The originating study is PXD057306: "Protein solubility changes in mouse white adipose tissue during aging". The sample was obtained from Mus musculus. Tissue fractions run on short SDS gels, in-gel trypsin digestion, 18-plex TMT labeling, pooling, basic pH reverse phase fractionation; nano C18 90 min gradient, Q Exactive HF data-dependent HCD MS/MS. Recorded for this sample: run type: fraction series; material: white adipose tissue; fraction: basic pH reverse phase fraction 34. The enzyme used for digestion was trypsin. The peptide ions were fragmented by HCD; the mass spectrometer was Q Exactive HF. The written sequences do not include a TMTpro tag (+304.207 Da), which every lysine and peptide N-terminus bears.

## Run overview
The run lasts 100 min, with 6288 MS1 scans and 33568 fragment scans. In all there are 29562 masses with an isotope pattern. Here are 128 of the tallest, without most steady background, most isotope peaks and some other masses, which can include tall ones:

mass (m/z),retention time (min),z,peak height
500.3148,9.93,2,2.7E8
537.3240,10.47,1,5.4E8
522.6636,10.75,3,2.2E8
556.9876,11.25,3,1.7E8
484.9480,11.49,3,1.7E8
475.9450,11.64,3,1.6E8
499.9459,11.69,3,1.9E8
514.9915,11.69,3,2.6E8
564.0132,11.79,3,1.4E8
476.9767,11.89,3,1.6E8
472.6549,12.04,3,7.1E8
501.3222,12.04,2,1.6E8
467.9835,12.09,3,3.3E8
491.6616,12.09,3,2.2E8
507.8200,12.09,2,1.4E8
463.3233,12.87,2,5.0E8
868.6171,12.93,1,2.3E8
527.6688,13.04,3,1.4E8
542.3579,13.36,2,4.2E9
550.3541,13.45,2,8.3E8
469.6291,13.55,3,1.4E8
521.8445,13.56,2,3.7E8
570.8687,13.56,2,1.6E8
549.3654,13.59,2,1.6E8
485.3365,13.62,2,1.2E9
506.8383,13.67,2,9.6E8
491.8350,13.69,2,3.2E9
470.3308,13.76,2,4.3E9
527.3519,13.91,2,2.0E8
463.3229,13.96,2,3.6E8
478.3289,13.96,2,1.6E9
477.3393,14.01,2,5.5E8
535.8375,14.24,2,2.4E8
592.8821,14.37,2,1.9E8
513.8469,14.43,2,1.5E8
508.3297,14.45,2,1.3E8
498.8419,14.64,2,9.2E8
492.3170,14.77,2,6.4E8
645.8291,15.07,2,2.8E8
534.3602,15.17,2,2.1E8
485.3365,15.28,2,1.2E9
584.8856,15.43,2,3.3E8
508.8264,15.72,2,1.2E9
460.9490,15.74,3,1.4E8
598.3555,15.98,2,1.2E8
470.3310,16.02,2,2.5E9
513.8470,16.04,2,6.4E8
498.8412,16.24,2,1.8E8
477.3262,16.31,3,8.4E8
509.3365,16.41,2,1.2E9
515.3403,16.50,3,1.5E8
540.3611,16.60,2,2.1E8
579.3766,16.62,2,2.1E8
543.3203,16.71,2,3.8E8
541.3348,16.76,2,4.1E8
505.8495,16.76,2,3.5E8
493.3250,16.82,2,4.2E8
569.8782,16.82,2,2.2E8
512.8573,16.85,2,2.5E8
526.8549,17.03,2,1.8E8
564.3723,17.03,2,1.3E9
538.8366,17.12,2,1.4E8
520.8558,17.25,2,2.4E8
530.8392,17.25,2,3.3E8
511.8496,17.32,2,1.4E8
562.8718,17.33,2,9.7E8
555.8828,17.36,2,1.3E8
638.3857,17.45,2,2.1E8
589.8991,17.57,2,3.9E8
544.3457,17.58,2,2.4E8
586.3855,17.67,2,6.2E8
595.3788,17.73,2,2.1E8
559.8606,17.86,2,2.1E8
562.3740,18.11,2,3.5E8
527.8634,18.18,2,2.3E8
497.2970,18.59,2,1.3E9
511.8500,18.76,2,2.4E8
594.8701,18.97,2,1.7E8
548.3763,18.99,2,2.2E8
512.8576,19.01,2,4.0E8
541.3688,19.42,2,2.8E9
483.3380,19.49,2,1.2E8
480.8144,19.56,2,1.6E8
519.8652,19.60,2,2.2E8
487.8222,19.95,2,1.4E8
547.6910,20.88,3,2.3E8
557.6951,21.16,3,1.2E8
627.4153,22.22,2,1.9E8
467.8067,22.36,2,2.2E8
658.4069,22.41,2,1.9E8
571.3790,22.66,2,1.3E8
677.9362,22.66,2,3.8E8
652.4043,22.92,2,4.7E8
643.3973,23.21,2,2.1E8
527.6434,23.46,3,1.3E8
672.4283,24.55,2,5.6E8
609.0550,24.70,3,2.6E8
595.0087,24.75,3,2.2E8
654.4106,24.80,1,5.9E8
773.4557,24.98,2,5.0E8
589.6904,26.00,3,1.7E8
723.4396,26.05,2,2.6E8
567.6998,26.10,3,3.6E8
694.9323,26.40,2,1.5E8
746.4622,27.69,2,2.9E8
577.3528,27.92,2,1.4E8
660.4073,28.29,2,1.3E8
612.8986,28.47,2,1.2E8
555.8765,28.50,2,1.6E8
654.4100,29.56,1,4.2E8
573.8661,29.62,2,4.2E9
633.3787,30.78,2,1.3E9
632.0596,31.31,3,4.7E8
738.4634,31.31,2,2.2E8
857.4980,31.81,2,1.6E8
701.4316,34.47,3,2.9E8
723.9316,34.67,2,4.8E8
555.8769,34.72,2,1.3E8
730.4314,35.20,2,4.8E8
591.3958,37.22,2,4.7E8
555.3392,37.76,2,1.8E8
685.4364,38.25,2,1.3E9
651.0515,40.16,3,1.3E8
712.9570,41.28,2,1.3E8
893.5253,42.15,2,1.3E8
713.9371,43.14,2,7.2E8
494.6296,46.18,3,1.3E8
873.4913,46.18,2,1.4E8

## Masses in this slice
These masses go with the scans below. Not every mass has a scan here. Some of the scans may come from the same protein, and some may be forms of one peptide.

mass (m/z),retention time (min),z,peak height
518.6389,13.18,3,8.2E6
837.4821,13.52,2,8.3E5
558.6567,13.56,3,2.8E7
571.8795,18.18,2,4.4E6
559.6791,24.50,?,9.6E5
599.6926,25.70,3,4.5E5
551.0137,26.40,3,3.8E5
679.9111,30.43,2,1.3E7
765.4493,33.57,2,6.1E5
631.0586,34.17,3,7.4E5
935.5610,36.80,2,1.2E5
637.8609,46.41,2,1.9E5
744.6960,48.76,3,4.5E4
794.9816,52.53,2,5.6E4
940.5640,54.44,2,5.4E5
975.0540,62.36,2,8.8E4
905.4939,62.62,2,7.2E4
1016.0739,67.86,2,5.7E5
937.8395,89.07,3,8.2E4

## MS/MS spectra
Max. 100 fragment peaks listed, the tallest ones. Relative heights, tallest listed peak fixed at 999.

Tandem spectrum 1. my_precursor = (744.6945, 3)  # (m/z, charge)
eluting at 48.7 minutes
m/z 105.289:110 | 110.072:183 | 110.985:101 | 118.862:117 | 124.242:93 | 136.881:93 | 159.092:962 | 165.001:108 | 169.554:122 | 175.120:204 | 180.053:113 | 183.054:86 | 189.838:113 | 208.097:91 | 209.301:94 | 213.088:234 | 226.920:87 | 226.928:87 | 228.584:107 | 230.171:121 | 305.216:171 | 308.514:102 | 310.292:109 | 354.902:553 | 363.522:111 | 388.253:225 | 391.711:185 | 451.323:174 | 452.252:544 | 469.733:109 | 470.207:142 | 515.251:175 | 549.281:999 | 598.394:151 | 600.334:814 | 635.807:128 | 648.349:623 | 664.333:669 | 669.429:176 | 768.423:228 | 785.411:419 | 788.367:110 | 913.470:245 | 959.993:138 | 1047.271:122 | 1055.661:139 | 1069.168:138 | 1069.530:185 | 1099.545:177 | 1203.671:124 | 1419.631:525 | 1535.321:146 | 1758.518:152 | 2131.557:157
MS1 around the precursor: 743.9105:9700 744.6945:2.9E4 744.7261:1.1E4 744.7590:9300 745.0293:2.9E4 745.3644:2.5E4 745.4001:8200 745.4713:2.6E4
Explained peaks: 110.072 (imm(H)), 159.092 (imm(W)), 175.120 (y(1)), 213.088 (internal-PD), 305.216 (whole tag), 452.252 (b(1)), 470.207 (internal-DPAW), 549.281 (y(5)), 600.334 (b(3)-CH4SO), 648.349 (y(6)), 664.333 (b(3)), 768.423 (b(5)-CH4SO), 785.411 (y(7)), 913.470 (y(8)), 1069.530 (b(7)-CH4SO), 1099.545 (y(9))
Suggested sequence: M[Oxidation]PDPAWDWQHVGPGYR (very high)

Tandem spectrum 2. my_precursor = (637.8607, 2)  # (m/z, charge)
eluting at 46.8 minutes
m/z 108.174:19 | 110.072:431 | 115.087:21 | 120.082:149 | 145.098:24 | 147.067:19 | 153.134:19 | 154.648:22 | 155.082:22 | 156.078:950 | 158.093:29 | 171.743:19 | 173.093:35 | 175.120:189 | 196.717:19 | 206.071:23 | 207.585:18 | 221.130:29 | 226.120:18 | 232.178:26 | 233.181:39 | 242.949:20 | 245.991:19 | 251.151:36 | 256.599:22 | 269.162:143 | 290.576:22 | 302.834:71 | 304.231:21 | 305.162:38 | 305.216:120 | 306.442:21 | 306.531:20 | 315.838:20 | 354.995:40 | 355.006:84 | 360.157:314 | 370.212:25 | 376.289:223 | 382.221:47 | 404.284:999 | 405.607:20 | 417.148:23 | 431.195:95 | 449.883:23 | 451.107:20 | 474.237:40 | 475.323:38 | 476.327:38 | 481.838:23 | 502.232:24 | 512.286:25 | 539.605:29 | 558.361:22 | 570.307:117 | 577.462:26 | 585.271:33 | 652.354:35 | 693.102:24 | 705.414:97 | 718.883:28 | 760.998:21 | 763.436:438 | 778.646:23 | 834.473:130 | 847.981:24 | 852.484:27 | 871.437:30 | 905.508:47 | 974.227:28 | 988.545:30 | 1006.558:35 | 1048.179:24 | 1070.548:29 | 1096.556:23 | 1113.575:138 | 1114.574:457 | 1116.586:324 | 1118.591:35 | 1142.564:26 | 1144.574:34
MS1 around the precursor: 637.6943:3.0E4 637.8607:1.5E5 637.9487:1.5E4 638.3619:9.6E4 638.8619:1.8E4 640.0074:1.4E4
Explained peaks: 120.082 (imm(F)), 158.093 (y(1)-NH3), 175.120 (y(1)), 305.162 (y(2)-NH3), 305.216 (whole tag), 376.289 (a(1)), 404.284 (b(1)), 475.323 (b(2)), 558.361 (b(3)-H2O), 570.307 (y(4)), 705.414 (b(4)), 834.473 (b(5)-H2O), 852.484 (b(5)), 871.437 (y(7))
Suggested sequence: VATEFTFR (high)

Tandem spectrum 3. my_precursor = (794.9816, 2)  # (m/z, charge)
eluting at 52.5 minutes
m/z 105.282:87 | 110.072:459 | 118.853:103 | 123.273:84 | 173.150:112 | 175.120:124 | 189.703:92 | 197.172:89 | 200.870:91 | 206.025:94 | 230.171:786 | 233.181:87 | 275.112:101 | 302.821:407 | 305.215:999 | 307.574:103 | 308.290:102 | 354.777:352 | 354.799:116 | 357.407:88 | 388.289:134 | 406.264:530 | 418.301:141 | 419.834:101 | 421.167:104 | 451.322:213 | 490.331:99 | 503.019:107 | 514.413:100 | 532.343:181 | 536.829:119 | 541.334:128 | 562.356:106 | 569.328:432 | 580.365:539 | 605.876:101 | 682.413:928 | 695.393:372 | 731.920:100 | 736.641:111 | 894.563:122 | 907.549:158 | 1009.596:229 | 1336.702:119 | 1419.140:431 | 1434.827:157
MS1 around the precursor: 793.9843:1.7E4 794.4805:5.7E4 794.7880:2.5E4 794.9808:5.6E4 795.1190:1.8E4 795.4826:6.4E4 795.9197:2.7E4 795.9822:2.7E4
Explained peaks: 305.215 (whole tag), 406.264 (b(1)), 451.322 (y(1)), 541.334 (a(2)), 562.356 (y(2)-H2O), 569.328 (b(2)), 580.365 (y(2)), 682.413 (b(3)), 695.393 (y(3)), 894.563 (b(5)), 907.549 (y(5)), 1009.596 (b(6))
Suggested sequence: TYLLVDEK (very high)

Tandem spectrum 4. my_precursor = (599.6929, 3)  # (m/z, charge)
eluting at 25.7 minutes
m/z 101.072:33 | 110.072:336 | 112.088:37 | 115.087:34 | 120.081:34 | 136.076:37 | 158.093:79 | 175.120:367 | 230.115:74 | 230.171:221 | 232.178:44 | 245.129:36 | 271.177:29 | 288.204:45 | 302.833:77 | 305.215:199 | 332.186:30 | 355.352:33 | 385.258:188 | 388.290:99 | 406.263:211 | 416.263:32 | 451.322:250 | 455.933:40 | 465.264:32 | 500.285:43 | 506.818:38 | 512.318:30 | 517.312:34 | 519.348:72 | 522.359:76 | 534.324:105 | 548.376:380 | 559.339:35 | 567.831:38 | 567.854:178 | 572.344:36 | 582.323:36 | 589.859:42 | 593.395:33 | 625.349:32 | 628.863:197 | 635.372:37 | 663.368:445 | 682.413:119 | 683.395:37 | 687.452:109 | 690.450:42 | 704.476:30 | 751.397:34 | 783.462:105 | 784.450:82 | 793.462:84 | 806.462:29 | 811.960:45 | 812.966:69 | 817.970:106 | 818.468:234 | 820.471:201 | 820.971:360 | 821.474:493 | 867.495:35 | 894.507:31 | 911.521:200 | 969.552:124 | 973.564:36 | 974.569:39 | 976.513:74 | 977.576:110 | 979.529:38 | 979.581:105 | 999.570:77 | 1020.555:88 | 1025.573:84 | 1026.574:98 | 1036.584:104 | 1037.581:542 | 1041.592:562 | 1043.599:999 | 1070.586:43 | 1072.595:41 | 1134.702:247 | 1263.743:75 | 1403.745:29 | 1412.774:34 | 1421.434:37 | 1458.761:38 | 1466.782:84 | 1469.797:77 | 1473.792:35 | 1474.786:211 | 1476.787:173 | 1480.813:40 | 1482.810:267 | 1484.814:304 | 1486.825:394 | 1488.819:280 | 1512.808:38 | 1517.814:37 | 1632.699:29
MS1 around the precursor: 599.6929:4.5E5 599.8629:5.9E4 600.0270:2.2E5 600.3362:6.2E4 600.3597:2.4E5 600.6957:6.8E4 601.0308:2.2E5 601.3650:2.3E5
Explained peaks: 101.072 (imm(Q)), 112.088 (imm(R-NH3)), 120.081 (imm(F)), 305.215 (whole tag), 406.263 (b(1)), 451.322 (y(1)), 534.324 (b(2)), 548.376 (y(2)), 559.339 (y(7)-NH3^2+), 567.854 (y(7)^2+), 625.349 (b(8)^2+), 635.372 (a(3)), 663.368 (b(3)), 687.452 (y(3)-NH3), 704.476 (y(3)), 976.513 (b(6)-H2O), 1134.702 (y(7)), 1263.743 (y(8))
Suggested sequence: TQEPFSVRPK (very high)
Apparently also in the isolation window: TLYTQIR (2+, m/z 599.86): 175.120 (y(1)), 288.204 (y(2)), 416.263 (y(3)), 517.312 (y(4)), 519.348 (b(2)), 682.413 (b(3)), 783.462 (b(4)), 793.462 (y(6)), 911.521 (b(5))

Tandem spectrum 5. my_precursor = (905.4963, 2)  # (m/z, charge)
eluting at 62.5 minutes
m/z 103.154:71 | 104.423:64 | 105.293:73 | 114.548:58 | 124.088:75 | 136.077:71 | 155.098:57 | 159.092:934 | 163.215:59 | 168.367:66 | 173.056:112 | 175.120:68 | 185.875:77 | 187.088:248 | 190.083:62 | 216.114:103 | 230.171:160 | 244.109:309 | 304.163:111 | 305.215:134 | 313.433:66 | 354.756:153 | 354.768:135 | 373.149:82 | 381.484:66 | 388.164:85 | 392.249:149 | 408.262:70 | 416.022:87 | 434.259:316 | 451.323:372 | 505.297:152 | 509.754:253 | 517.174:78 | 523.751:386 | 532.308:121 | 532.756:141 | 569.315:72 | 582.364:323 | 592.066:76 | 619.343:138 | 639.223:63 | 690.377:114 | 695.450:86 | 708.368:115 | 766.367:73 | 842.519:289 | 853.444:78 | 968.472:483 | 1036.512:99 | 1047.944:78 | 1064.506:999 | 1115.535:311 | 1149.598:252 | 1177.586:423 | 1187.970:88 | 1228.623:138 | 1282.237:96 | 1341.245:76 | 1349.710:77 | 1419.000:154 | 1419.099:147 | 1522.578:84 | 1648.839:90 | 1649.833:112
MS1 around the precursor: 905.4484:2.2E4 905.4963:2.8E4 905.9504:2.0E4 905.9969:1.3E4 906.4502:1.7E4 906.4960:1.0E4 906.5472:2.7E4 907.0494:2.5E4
Explained peaks: 136.077 (imm(Y)), 305.215 (whole tag), 434.259 (b(1)), 451.323 (y(1)), 505.297 (b(2)), 582.364 (y(2)), 619.343 (b(3)), 690.377 (b(4)), 695.450 (y(3)), 842.519 (y(4)), 853.444 (b(5)), 968.472 (b(6)), 1115.535 (b(7)), 1228.623 (b(8))
Suggested sequence: EANAYDFIMK (very high)

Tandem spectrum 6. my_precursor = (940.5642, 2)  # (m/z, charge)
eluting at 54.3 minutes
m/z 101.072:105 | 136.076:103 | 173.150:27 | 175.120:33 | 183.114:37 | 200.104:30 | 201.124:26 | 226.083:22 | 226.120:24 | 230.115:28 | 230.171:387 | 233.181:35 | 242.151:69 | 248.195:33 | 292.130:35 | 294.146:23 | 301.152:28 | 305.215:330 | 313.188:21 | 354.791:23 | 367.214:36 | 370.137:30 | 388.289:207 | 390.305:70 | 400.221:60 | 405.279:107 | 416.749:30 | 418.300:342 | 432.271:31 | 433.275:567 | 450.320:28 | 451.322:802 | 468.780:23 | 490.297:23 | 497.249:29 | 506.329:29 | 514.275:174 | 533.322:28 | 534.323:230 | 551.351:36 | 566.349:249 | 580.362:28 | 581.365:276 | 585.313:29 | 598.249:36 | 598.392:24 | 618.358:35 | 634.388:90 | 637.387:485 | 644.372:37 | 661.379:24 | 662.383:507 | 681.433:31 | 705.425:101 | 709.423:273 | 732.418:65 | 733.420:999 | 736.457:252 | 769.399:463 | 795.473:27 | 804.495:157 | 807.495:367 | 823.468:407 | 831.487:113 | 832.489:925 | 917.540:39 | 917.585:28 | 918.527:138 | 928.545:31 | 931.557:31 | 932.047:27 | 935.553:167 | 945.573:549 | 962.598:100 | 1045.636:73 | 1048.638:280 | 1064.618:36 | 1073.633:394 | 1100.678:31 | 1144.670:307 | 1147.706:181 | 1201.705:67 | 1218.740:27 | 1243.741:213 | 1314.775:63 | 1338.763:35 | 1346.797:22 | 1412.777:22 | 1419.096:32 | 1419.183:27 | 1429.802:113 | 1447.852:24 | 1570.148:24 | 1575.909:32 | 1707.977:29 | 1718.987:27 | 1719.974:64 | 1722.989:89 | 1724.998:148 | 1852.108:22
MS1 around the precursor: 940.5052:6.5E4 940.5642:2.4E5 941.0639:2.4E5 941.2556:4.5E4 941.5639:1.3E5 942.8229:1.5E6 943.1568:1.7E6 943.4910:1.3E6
Explained peaks: 101.072 (imm(Q)), 200.104 (internal-QA), 230.115 (internal-TQ), 242.151 (internal-LQ), 301.152 (internal-TQA), 305.215 (whole tag), 313.188 (internal-LQA), 400.221 (internal-TQAV), 405.279 (a(1)), 433.275 (b(1)), 451.322 (y(1)), 506.329 (a(2)), 534.323 (b(2)), 566.349 (y(2)), 634.388 (a(3)), 637.387 (y(3)), 644.372 (b(3)-H2O), 662.383 (b(3)), 705.425 (a(4)), 733.420 (b(4)), 736.457 (y(4)), 804.495 (a(5)), 807.495 (y(5)), 832.489 (b(5)), 917.540 (y(6)-H2O), 918.527 (y(6)-NH3), 928.545 (b(6)-NH3), 931.557 (precursor-H2O^2+), 932.047 (precursor-NH3^2+), 935.553 (y(6)), 945.573 (b(6)), 1045.636 (a(7)), 1048.638 (y(7)), 1073.633 (b(7)), 1144.670 (b(8)), 1147.706 (y(8)), 1218.740 (y(9)), 1243.741 (b(9)), 1314.775 (b(10)), 1346.797 (y(10)), 1412.777 (b(11)-NH3), 1429.802 (b(11)), 1447.852 (y(11))
Suggested sequence: QTQAVLQAVADK (very high)

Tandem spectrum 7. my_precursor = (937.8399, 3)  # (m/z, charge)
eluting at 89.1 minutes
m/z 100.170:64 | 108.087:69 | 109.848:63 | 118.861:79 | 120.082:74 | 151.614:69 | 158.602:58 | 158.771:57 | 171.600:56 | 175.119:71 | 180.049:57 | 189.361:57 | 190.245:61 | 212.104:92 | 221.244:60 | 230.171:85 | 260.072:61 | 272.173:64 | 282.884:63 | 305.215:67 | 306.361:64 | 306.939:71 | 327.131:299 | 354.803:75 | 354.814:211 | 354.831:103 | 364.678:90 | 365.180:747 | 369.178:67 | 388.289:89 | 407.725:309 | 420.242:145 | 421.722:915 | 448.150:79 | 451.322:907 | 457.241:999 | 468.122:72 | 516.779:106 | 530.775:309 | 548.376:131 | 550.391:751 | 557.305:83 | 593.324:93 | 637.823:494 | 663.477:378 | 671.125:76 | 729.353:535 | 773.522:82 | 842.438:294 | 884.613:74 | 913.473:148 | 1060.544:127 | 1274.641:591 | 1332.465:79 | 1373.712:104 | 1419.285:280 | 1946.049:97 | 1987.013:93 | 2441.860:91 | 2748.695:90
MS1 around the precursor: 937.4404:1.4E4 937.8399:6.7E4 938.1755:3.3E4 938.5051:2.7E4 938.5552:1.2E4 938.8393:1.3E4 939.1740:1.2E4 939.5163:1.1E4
Explained peaks: 120.082 (imm(F)), 212.104 (internal-PN), 305.215 (whole tag), 327.131 (internal-PND), 365.180 (b(4)^2+), 420.242 (b(1)), 421.722 (b(5)^2+), 451.322 (y(1)), 457.241 (b(6)^2+), 530.775 (b(7)^2+), 550.391 (y(2)), 557.305 (b(2)), 637.823 (b(9)^2+), 663.477 (y(3)), 729.353 (b(4)), 773.522 (y(4)-H2O), 842.438 (b(5)), 913.473 (b(6)), 1060.544 (b(7)), 1274.641 (b(9)), 1373.712 (b(10))
Suggested sequence: DHGDLAFVDVPNDSSFQIVK (very high)

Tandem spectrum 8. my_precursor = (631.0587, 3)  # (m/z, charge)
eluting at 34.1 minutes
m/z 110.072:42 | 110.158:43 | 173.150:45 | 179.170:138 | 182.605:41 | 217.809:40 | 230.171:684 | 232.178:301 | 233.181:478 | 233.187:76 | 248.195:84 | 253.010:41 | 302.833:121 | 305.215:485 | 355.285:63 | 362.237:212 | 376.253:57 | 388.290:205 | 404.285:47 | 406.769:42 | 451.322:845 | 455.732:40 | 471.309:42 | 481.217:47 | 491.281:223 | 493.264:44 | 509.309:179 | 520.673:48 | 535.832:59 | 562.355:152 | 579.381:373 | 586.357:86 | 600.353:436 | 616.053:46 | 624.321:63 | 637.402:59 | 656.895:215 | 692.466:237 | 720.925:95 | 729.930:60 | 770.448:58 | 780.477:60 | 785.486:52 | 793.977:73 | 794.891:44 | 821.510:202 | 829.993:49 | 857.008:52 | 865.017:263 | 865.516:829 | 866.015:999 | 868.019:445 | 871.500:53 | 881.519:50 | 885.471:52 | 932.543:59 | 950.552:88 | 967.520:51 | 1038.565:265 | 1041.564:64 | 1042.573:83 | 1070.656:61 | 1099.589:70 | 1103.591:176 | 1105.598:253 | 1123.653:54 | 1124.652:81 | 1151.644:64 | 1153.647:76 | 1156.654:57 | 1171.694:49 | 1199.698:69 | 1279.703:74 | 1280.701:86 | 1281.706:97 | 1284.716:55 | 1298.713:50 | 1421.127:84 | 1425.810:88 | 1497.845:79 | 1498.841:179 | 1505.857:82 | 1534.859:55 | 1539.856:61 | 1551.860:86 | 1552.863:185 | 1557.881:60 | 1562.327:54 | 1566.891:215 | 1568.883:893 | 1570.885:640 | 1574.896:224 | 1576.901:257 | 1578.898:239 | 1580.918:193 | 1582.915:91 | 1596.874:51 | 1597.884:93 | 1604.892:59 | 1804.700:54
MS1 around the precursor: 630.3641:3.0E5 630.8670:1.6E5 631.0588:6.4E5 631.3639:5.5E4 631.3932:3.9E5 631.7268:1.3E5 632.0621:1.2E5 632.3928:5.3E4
Explained peaks: 305.215 (whole tag), 362.237 (b(1)), 451.322 (y(1)), 471.309 (b(3)^2+), 509.309 (b(2)), 535.832 (b(4)^2+), 562.355 (y(2)-NH3), 579.381 (y(2)), 600.353 (b(5)^2+), 656.895 (b(6)^2+), 692.466 (y(3)), 720.925 (b(7)^2+), 821.510 (y(4)), 932.543 (y(5)-H2O), 950.552 (y(5)), 1070.656 (b(4)), 1199.698 (b(5))
Suggested sequence: GFKEEIQK (very high)

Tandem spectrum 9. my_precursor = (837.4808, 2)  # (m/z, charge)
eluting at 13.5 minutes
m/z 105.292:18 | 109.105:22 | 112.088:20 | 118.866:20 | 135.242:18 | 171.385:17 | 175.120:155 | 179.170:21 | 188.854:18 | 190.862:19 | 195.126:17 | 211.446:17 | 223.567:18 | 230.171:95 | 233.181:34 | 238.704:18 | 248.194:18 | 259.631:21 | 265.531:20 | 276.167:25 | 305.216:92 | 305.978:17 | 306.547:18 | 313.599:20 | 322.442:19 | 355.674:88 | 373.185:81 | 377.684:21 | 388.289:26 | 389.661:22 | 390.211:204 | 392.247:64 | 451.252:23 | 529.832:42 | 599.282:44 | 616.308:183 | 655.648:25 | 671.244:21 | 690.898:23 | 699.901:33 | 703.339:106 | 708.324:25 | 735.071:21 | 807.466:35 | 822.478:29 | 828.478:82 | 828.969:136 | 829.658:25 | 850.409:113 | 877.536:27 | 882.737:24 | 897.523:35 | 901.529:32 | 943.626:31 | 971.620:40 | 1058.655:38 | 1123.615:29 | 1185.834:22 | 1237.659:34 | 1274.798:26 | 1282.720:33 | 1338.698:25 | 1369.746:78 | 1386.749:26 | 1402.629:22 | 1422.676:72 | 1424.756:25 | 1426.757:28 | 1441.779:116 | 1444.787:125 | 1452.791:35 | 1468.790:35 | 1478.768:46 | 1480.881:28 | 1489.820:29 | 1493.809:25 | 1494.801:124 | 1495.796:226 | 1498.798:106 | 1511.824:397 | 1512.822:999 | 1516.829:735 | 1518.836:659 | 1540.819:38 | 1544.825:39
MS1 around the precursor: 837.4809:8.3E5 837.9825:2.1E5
Explained peaks: 112.088 (imm(R-NH3)), 175.120 (y(1)), 276.167 (y(2)), 305.216 (whole tag), 373.185 (y(3)-NH3), 390.211 (y(3)), 392.247 (b(1)), 529.832 (b(4)^2+), 599.282 (y(5)-NH3), 616.308 (y(5)), 690.898 (b(7)-H2O^2+), 699.901 (b(7)^2+), 703.339 (y(6)), 828.478 (precursor-H2O^2+), 828.969 (precursor-NH3^2+), 850.409 (y(7)), 943.626 (a(3)), 971.620 (b(3)), 1058.655 (b(4)), 1282.720 (y(8))
Suggested sequence: SKFSPENTR (very high)

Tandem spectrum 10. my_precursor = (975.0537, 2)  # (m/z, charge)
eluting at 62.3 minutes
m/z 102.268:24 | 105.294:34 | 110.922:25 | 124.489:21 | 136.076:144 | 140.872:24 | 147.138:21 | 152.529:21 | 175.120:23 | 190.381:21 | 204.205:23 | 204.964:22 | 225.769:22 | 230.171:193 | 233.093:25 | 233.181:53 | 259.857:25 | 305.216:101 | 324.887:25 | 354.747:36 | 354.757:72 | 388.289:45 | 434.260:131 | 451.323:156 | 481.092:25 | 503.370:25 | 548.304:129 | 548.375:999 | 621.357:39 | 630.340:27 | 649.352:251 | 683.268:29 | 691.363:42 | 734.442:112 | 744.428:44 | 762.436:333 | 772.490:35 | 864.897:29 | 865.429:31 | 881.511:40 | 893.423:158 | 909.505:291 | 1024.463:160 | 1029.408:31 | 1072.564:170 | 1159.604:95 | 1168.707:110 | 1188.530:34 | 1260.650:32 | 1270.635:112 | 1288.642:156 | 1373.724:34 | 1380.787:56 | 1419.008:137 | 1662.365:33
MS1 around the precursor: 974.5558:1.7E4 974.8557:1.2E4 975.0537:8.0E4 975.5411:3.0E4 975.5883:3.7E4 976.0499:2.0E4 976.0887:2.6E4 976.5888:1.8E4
Explained peaks: 136.076 (imm(Y)), 305.216 (whole tag), 434.260 (b(1)), 451.323 (y(1)), 548.304 (b(2)), 548.375 (y(2)), 621.357 (a(3)), 649.352 (b(3)), 734.442 (a(4)), 744.428 (b(4)-H2O), 762.436 (b(4)), 772.490 (y(4)-H2O), 881.511 (a(5)), 909.505 (b(5)), 1072.564 (b(6)), 1159.604 (b(7)), 1260.650 (a(8)), 1270.635 (b(8)-H2O), 1288.642 (b(8))
Suggested sequence: ENTLFYSEIPK (very high)

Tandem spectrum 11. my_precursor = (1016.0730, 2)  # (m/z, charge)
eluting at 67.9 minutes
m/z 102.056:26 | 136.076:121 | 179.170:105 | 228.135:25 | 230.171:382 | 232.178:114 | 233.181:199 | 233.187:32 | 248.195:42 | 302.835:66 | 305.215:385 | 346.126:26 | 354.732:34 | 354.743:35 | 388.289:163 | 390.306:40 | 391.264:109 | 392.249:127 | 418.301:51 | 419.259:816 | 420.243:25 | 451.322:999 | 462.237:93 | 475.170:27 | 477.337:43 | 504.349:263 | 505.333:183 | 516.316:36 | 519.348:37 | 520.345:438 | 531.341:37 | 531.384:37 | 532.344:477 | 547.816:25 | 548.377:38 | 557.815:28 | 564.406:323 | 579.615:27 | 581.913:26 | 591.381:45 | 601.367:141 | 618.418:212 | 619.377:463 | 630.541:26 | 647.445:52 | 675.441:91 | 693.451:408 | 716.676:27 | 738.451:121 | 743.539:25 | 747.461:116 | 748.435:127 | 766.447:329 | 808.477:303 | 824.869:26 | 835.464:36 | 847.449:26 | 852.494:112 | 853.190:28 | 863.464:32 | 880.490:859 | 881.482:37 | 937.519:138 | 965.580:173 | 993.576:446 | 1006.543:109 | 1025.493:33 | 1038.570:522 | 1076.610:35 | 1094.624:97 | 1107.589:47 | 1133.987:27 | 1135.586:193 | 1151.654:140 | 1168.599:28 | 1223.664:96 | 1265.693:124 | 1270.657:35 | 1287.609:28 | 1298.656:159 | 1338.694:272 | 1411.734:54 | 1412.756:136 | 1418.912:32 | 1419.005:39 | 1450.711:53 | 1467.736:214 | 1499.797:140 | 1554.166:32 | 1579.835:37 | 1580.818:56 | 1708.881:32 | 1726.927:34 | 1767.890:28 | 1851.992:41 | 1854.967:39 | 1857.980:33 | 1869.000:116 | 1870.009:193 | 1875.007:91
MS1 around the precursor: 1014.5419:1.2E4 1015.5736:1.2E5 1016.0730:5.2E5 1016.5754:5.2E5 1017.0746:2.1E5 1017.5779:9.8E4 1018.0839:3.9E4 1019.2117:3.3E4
Explained peaks: 102.056 (imm(E)), 228.135 (internal-NI), 305.215 (whole tag), 346.126 (internal-TED), 391.264 (a(1)), 419.259 (b(1)), 451.322 (y(1)), 462.237 (internal-LSFN), 475.170 (internal-TEDE), 504.349 (a(2)), 532.344 (b(2)), 564.406 (y(2)), 591.381 (a(3)), 601.367 (b(3)-H2O), 619.377 (b(3)), 675.441 (y(3)-H2O), 693.451 (y(3)), 738.451 (a(4)), 748.435 (b(4)-H2O), 766.447 (b(4)), 808.477 (y(4)), 852.494 (a(5)), 863.464 (b(5)-NH3), 880.490 (b(5)), 937.519 (y(5)), 965.580 (a(6)), 993.576 (b(6)), 1038.570 (y(6)), 1076.610 (b(7)-H2O), 1094.624 (b(7)), 1151.654 (y(7)), 1223.664 (b(8)), 1265.693 (y(8)), 1338.694 (b(9)), 1412.756 (y(9)), 1450.711 (b(10)-NH3), 1467.736 (b(10)), 1499.797 (y(10)), 1580.818 (b(11))
Suggested sequence: NLSFNITEDELK (very high)
Apparently also in the isolation window: IIVIM[Oxidation]DSYGSDLVER (2+, m/z 1015.55): 516.316 (y(4)), 531.384 (b(2)), 743.539 (b(4)), 1025.493 (y(9)), 1726.927 (b(13))

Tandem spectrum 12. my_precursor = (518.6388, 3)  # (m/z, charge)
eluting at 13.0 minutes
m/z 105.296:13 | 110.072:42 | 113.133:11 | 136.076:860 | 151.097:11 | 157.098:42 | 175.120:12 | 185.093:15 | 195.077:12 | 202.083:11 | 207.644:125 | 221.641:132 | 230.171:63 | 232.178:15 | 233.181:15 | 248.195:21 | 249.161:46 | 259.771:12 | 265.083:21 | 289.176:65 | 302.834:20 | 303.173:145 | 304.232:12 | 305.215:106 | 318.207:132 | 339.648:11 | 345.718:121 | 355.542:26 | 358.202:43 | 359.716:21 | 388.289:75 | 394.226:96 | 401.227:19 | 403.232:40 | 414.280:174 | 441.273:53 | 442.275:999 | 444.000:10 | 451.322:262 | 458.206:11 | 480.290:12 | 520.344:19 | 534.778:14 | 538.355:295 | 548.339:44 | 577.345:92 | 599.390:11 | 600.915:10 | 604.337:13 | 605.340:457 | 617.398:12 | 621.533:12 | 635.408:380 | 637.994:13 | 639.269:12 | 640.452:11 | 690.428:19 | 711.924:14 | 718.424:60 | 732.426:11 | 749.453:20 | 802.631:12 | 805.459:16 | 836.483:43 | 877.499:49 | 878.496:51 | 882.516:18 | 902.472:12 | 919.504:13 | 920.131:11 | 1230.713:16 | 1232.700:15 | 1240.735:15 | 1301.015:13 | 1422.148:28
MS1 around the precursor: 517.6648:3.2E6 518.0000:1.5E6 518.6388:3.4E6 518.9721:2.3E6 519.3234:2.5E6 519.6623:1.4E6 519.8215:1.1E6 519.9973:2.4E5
Explained peaks: 110.072 (imm(H)), 136.076 (imm(Y)), 157.098 (internal-PS-CO), 185.093 (internal-PS), 202.083 (internal-SN), 221.641 (b(1)^2+), 303.173 (b(2)^2+), 305.215 (whole tag), 318.207 (y(3)^2+), 359.716 (b(3)^2+), 394.226 (b(4)-H2O^2+), 403.232 (b(4)^2+), 414.280 (a(1)), 442.275 (b(1)), 451.322 (y(1)), 520.344 (y(2)-H2O), 538.355 (y(2)), 577.345 (a(2)), 605.340 (b(2)), 617.398 (y(3)-H2O), 635.408 (y(3)), 690.428 (a(3)), 718.424 (b(3)), 732.426 (y(4)-NH3), 749.453 (y(4)), 805.459 (b(4)), 836.483 (y(5)), 902.472 (b(5)-NH3), 919.504 (b(5))
Suggested sequence: HYISNPSK (very high)

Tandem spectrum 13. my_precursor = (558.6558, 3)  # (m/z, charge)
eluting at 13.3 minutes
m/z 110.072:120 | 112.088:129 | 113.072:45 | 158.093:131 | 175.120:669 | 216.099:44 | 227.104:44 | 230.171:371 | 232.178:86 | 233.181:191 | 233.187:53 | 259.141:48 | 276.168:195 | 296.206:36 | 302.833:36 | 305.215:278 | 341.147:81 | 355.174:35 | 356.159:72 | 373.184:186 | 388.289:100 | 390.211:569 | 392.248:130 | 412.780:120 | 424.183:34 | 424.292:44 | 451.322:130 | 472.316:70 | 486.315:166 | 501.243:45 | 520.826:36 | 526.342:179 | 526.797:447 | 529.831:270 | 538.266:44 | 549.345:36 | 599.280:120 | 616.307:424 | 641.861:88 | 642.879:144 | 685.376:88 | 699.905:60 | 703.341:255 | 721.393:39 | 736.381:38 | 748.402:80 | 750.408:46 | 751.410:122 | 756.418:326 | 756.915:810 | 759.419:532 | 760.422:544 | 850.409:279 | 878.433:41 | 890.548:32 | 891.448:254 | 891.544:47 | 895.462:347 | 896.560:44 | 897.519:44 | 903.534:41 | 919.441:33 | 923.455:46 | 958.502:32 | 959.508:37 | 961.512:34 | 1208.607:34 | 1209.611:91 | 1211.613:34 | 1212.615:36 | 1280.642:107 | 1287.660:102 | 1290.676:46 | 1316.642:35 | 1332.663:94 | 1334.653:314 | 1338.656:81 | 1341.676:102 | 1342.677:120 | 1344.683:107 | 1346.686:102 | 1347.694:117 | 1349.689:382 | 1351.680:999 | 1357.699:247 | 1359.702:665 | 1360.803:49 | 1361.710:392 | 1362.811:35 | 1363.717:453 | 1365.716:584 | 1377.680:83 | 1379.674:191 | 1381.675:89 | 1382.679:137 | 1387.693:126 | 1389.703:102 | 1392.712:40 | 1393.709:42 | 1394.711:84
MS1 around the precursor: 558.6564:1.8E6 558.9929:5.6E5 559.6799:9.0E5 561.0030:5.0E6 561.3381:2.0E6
Same neutral mass as scan 9, at another charge and at about the same time. Recurring here: that scan's b(4)^2+, b(7)^2+, y(1), y(2), y(3), y(5), y(6) and y(7).
Explained peaks: 112.088 (imm(R-NH3)), 158.093 (y(1)-NH3), 175.120 (y(1)), 259.141 (y(2)-NH3), 276.168 (y(2)), 305.215 (whole tag), 341.147 (internal-PEN), 373.184 (y(3)-NH3), 390.211 (y(3)), 392.248 (b(1)), 412.780 (b(2)^2+), 486.315 (b(3)^2+), 501.243 (y(4)-H2O), 520.826 (b(4)-H2O^2+), 529.831 (b(4)^2+), 599.280 (y(5)-NH3), 616.307 (y(5)), 641.861 (y(8)^2+), 642.879 (b(6)^2+), 699.905 (b(7)^2+), 703.341 (y(6)), 850.409 (y(7))
Suggested sequence: SKFSPENTR (very high)

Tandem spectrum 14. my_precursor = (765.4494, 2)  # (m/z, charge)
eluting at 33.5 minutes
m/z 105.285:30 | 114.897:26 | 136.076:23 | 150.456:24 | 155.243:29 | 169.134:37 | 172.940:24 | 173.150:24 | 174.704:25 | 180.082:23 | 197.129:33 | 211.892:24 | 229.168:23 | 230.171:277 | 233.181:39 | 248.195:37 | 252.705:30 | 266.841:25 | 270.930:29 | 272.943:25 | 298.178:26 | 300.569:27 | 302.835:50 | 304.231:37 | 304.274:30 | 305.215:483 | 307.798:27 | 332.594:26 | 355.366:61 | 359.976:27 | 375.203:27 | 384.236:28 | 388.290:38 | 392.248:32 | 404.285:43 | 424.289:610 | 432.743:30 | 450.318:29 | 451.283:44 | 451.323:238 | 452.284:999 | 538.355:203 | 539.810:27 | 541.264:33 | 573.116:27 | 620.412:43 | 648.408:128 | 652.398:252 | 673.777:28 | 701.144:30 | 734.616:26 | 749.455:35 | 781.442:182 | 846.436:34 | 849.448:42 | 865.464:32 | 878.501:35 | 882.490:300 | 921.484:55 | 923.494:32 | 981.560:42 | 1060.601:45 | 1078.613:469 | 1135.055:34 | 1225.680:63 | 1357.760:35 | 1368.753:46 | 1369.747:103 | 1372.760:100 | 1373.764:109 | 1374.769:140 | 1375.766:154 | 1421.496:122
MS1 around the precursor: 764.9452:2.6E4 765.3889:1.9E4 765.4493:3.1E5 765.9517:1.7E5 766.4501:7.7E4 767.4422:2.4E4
Explained peaks: 169.134 (internal-PV-CO), 197.129 (internal-PV), 298.178 (internal-PVT), 305.215 (whole tag), 424.289 (a(1)), 432.743 (y(5)-H2O^2+), 451.323 (y(1)), 452.284 (b(1)), 538.355 (y(2)), 539.810 (y(7)^2+), 541.264 (internal-PVTEN), 620.412 (a(3)), 648.408 (b(3)), 652.398 (y(3)), 749.455 (b(4)), 781.442 (y(4)), 865.464 (y(5)-NH3), 878.501 (b(5)), 882.490 (y(5)), 981.560 (y(6)), 1060.601 (y(7)-H2O), 1078.613 (y(7))
Suggested sequence: FPVTENSK (very high)

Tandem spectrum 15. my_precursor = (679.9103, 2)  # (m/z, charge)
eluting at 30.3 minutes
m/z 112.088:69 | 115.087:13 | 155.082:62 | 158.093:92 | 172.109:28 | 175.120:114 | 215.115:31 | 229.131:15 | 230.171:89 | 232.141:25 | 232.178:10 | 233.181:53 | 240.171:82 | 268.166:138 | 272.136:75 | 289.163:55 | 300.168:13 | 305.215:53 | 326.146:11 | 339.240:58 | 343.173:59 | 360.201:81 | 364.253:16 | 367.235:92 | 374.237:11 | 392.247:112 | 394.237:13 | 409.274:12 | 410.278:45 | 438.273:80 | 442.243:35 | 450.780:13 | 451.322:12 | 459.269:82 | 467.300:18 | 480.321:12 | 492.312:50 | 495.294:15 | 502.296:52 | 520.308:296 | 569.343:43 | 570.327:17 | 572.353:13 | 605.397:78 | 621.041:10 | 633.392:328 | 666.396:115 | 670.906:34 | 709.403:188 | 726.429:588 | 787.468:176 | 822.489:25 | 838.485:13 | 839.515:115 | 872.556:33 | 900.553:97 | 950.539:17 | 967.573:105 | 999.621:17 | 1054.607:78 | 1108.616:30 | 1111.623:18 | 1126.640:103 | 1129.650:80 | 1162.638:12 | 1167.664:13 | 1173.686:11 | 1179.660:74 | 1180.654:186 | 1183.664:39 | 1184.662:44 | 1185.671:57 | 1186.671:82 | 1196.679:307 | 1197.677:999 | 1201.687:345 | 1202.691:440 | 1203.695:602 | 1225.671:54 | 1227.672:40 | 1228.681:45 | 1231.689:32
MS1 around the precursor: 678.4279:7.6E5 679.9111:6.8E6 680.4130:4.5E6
Explained peaks: 112.088 (imm(R-NH3)), 158.093 (y(1)-NH3), 175.120 (y(1)), 215.115 (y(2)-NH3), 232.141 (y(2)), 268.166 (internal-LPG), 272.136 (y(3)-NH3), 289.163 (y(3)), 305.215 (whole tag), 343.173 (y(4)-NH3), 360.201 (y(4)), 364.253 (a(1)), 367.235 (internal-PGIV), 392.247 (b(1)), 438.273 (internal-PGIVA), 442.243 (y(5)-NH3), 459.269 (y(5)), 492.312 (a(2)), 495.294 (internal-PGIVAG), 502.296 (b(2)-H2O), 520.308 (b(2)), 572.353 (y(6)), 605.397 (a(3)), 633.392 (b(3)), 670.906 (precursor-H2O^2+), 709.403 (y(8)-NH3), 726.429 (y(8)), 787.468 (b(5)), 822.489 (y(9)-NH3), 839.515 (y(9)), 872.556 (a(6)), 900.553 (b(6)), 950.539 (y(10)-NH3), 967.573 (y(10)), 999.621 (b(7)), 1167.664 (b(10)-NH3)
Suggested sequence: SQLPGIVAGGR (very high)

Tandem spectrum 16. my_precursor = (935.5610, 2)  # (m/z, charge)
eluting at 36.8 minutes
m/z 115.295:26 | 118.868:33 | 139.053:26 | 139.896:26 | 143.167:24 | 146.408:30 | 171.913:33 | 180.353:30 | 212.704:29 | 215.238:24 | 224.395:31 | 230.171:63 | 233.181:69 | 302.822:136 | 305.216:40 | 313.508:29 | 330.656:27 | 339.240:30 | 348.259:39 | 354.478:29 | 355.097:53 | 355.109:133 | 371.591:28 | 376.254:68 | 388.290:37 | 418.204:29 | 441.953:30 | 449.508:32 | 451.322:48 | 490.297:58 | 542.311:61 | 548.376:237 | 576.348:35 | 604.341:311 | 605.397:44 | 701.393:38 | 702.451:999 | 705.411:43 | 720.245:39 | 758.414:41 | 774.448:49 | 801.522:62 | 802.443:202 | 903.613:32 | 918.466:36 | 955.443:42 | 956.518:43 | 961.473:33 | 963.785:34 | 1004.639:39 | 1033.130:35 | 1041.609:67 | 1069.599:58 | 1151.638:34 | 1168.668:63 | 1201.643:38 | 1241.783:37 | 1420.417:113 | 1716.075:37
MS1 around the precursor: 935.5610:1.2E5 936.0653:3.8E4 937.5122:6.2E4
Explained peaks: 305.216 (whole tag), 348.259 (a(1)), 376.254 (b(1)), 451.322 (y(1)), 490.297 (b(2)), 548.376 (y(2)), 576.348 (a(3)), 604.341 (b(3)), 605.397 (y(3)), 701.393 (b(4)), 702.451 (y(4)), 774.448 (a(5)), 801.522 (y(5)), 802.443 (b(5)), 956.518 (b(7)), 1041.609 (a(8)), 1069.599 (b(8)), 1151.638 (b(9)-NH3), 1168.668 (b(9))
Suggested sequence: ANNPTPGLVPGPK (very high)

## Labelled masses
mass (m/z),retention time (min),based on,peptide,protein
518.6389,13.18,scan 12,HYISNPSK,Uggt1
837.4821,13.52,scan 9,SKFSPENTR,Serpinc1
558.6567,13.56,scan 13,SKFSPENTR,Serpinc1
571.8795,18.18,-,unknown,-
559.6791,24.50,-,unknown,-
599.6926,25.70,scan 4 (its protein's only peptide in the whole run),TQEPFSVRPK,Rngtt (rests on one peptide)
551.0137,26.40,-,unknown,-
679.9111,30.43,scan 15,SQLPGIVAGGR,Serpinc1
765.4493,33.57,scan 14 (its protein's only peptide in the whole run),FPVTENSK,Nampt (rests on one peptide)
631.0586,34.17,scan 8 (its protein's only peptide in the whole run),GFKEEIQK,Bclaf1 (rests on one peptide)
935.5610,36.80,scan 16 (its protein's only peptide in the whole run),ANNPTPGLVPGPK,Art3 (rests on one peptide)
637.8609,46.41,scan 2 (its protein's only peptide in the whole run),VATEFTFR,Tekt2 (rests on one peptide)
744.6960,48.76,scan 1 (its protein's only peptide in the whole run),M[Oxidation]PDPAWDWQHVGPGYR,Nol3 (rests on one peptide)
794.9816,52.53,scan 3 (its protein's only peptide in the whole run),TYLLVDEK,Xpo4 (rests on one peptide)
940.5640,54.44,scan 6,QTQAVLQAVADK,Akap12
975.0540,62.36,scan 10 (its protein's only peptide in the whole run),ENTLFYSEIPK,Dpp8 (rests on one peptide)
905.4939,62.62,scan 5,EANAYDFIMK,Abcb1a (or a close relative)
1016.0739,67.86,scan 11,NLSFNITEDELK,Ncl
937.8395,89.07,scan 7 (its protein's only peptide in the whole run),DHGDLAFVDVPNDSSFQIVK,Arg1 (rests on one peptide)

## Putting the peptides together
- Scans 9, 13 and 15: 2 peptides of Antithrombin-III (Serpinc1, P32261). These scans cover residues 260-268 and 382-392 of its 465 residues.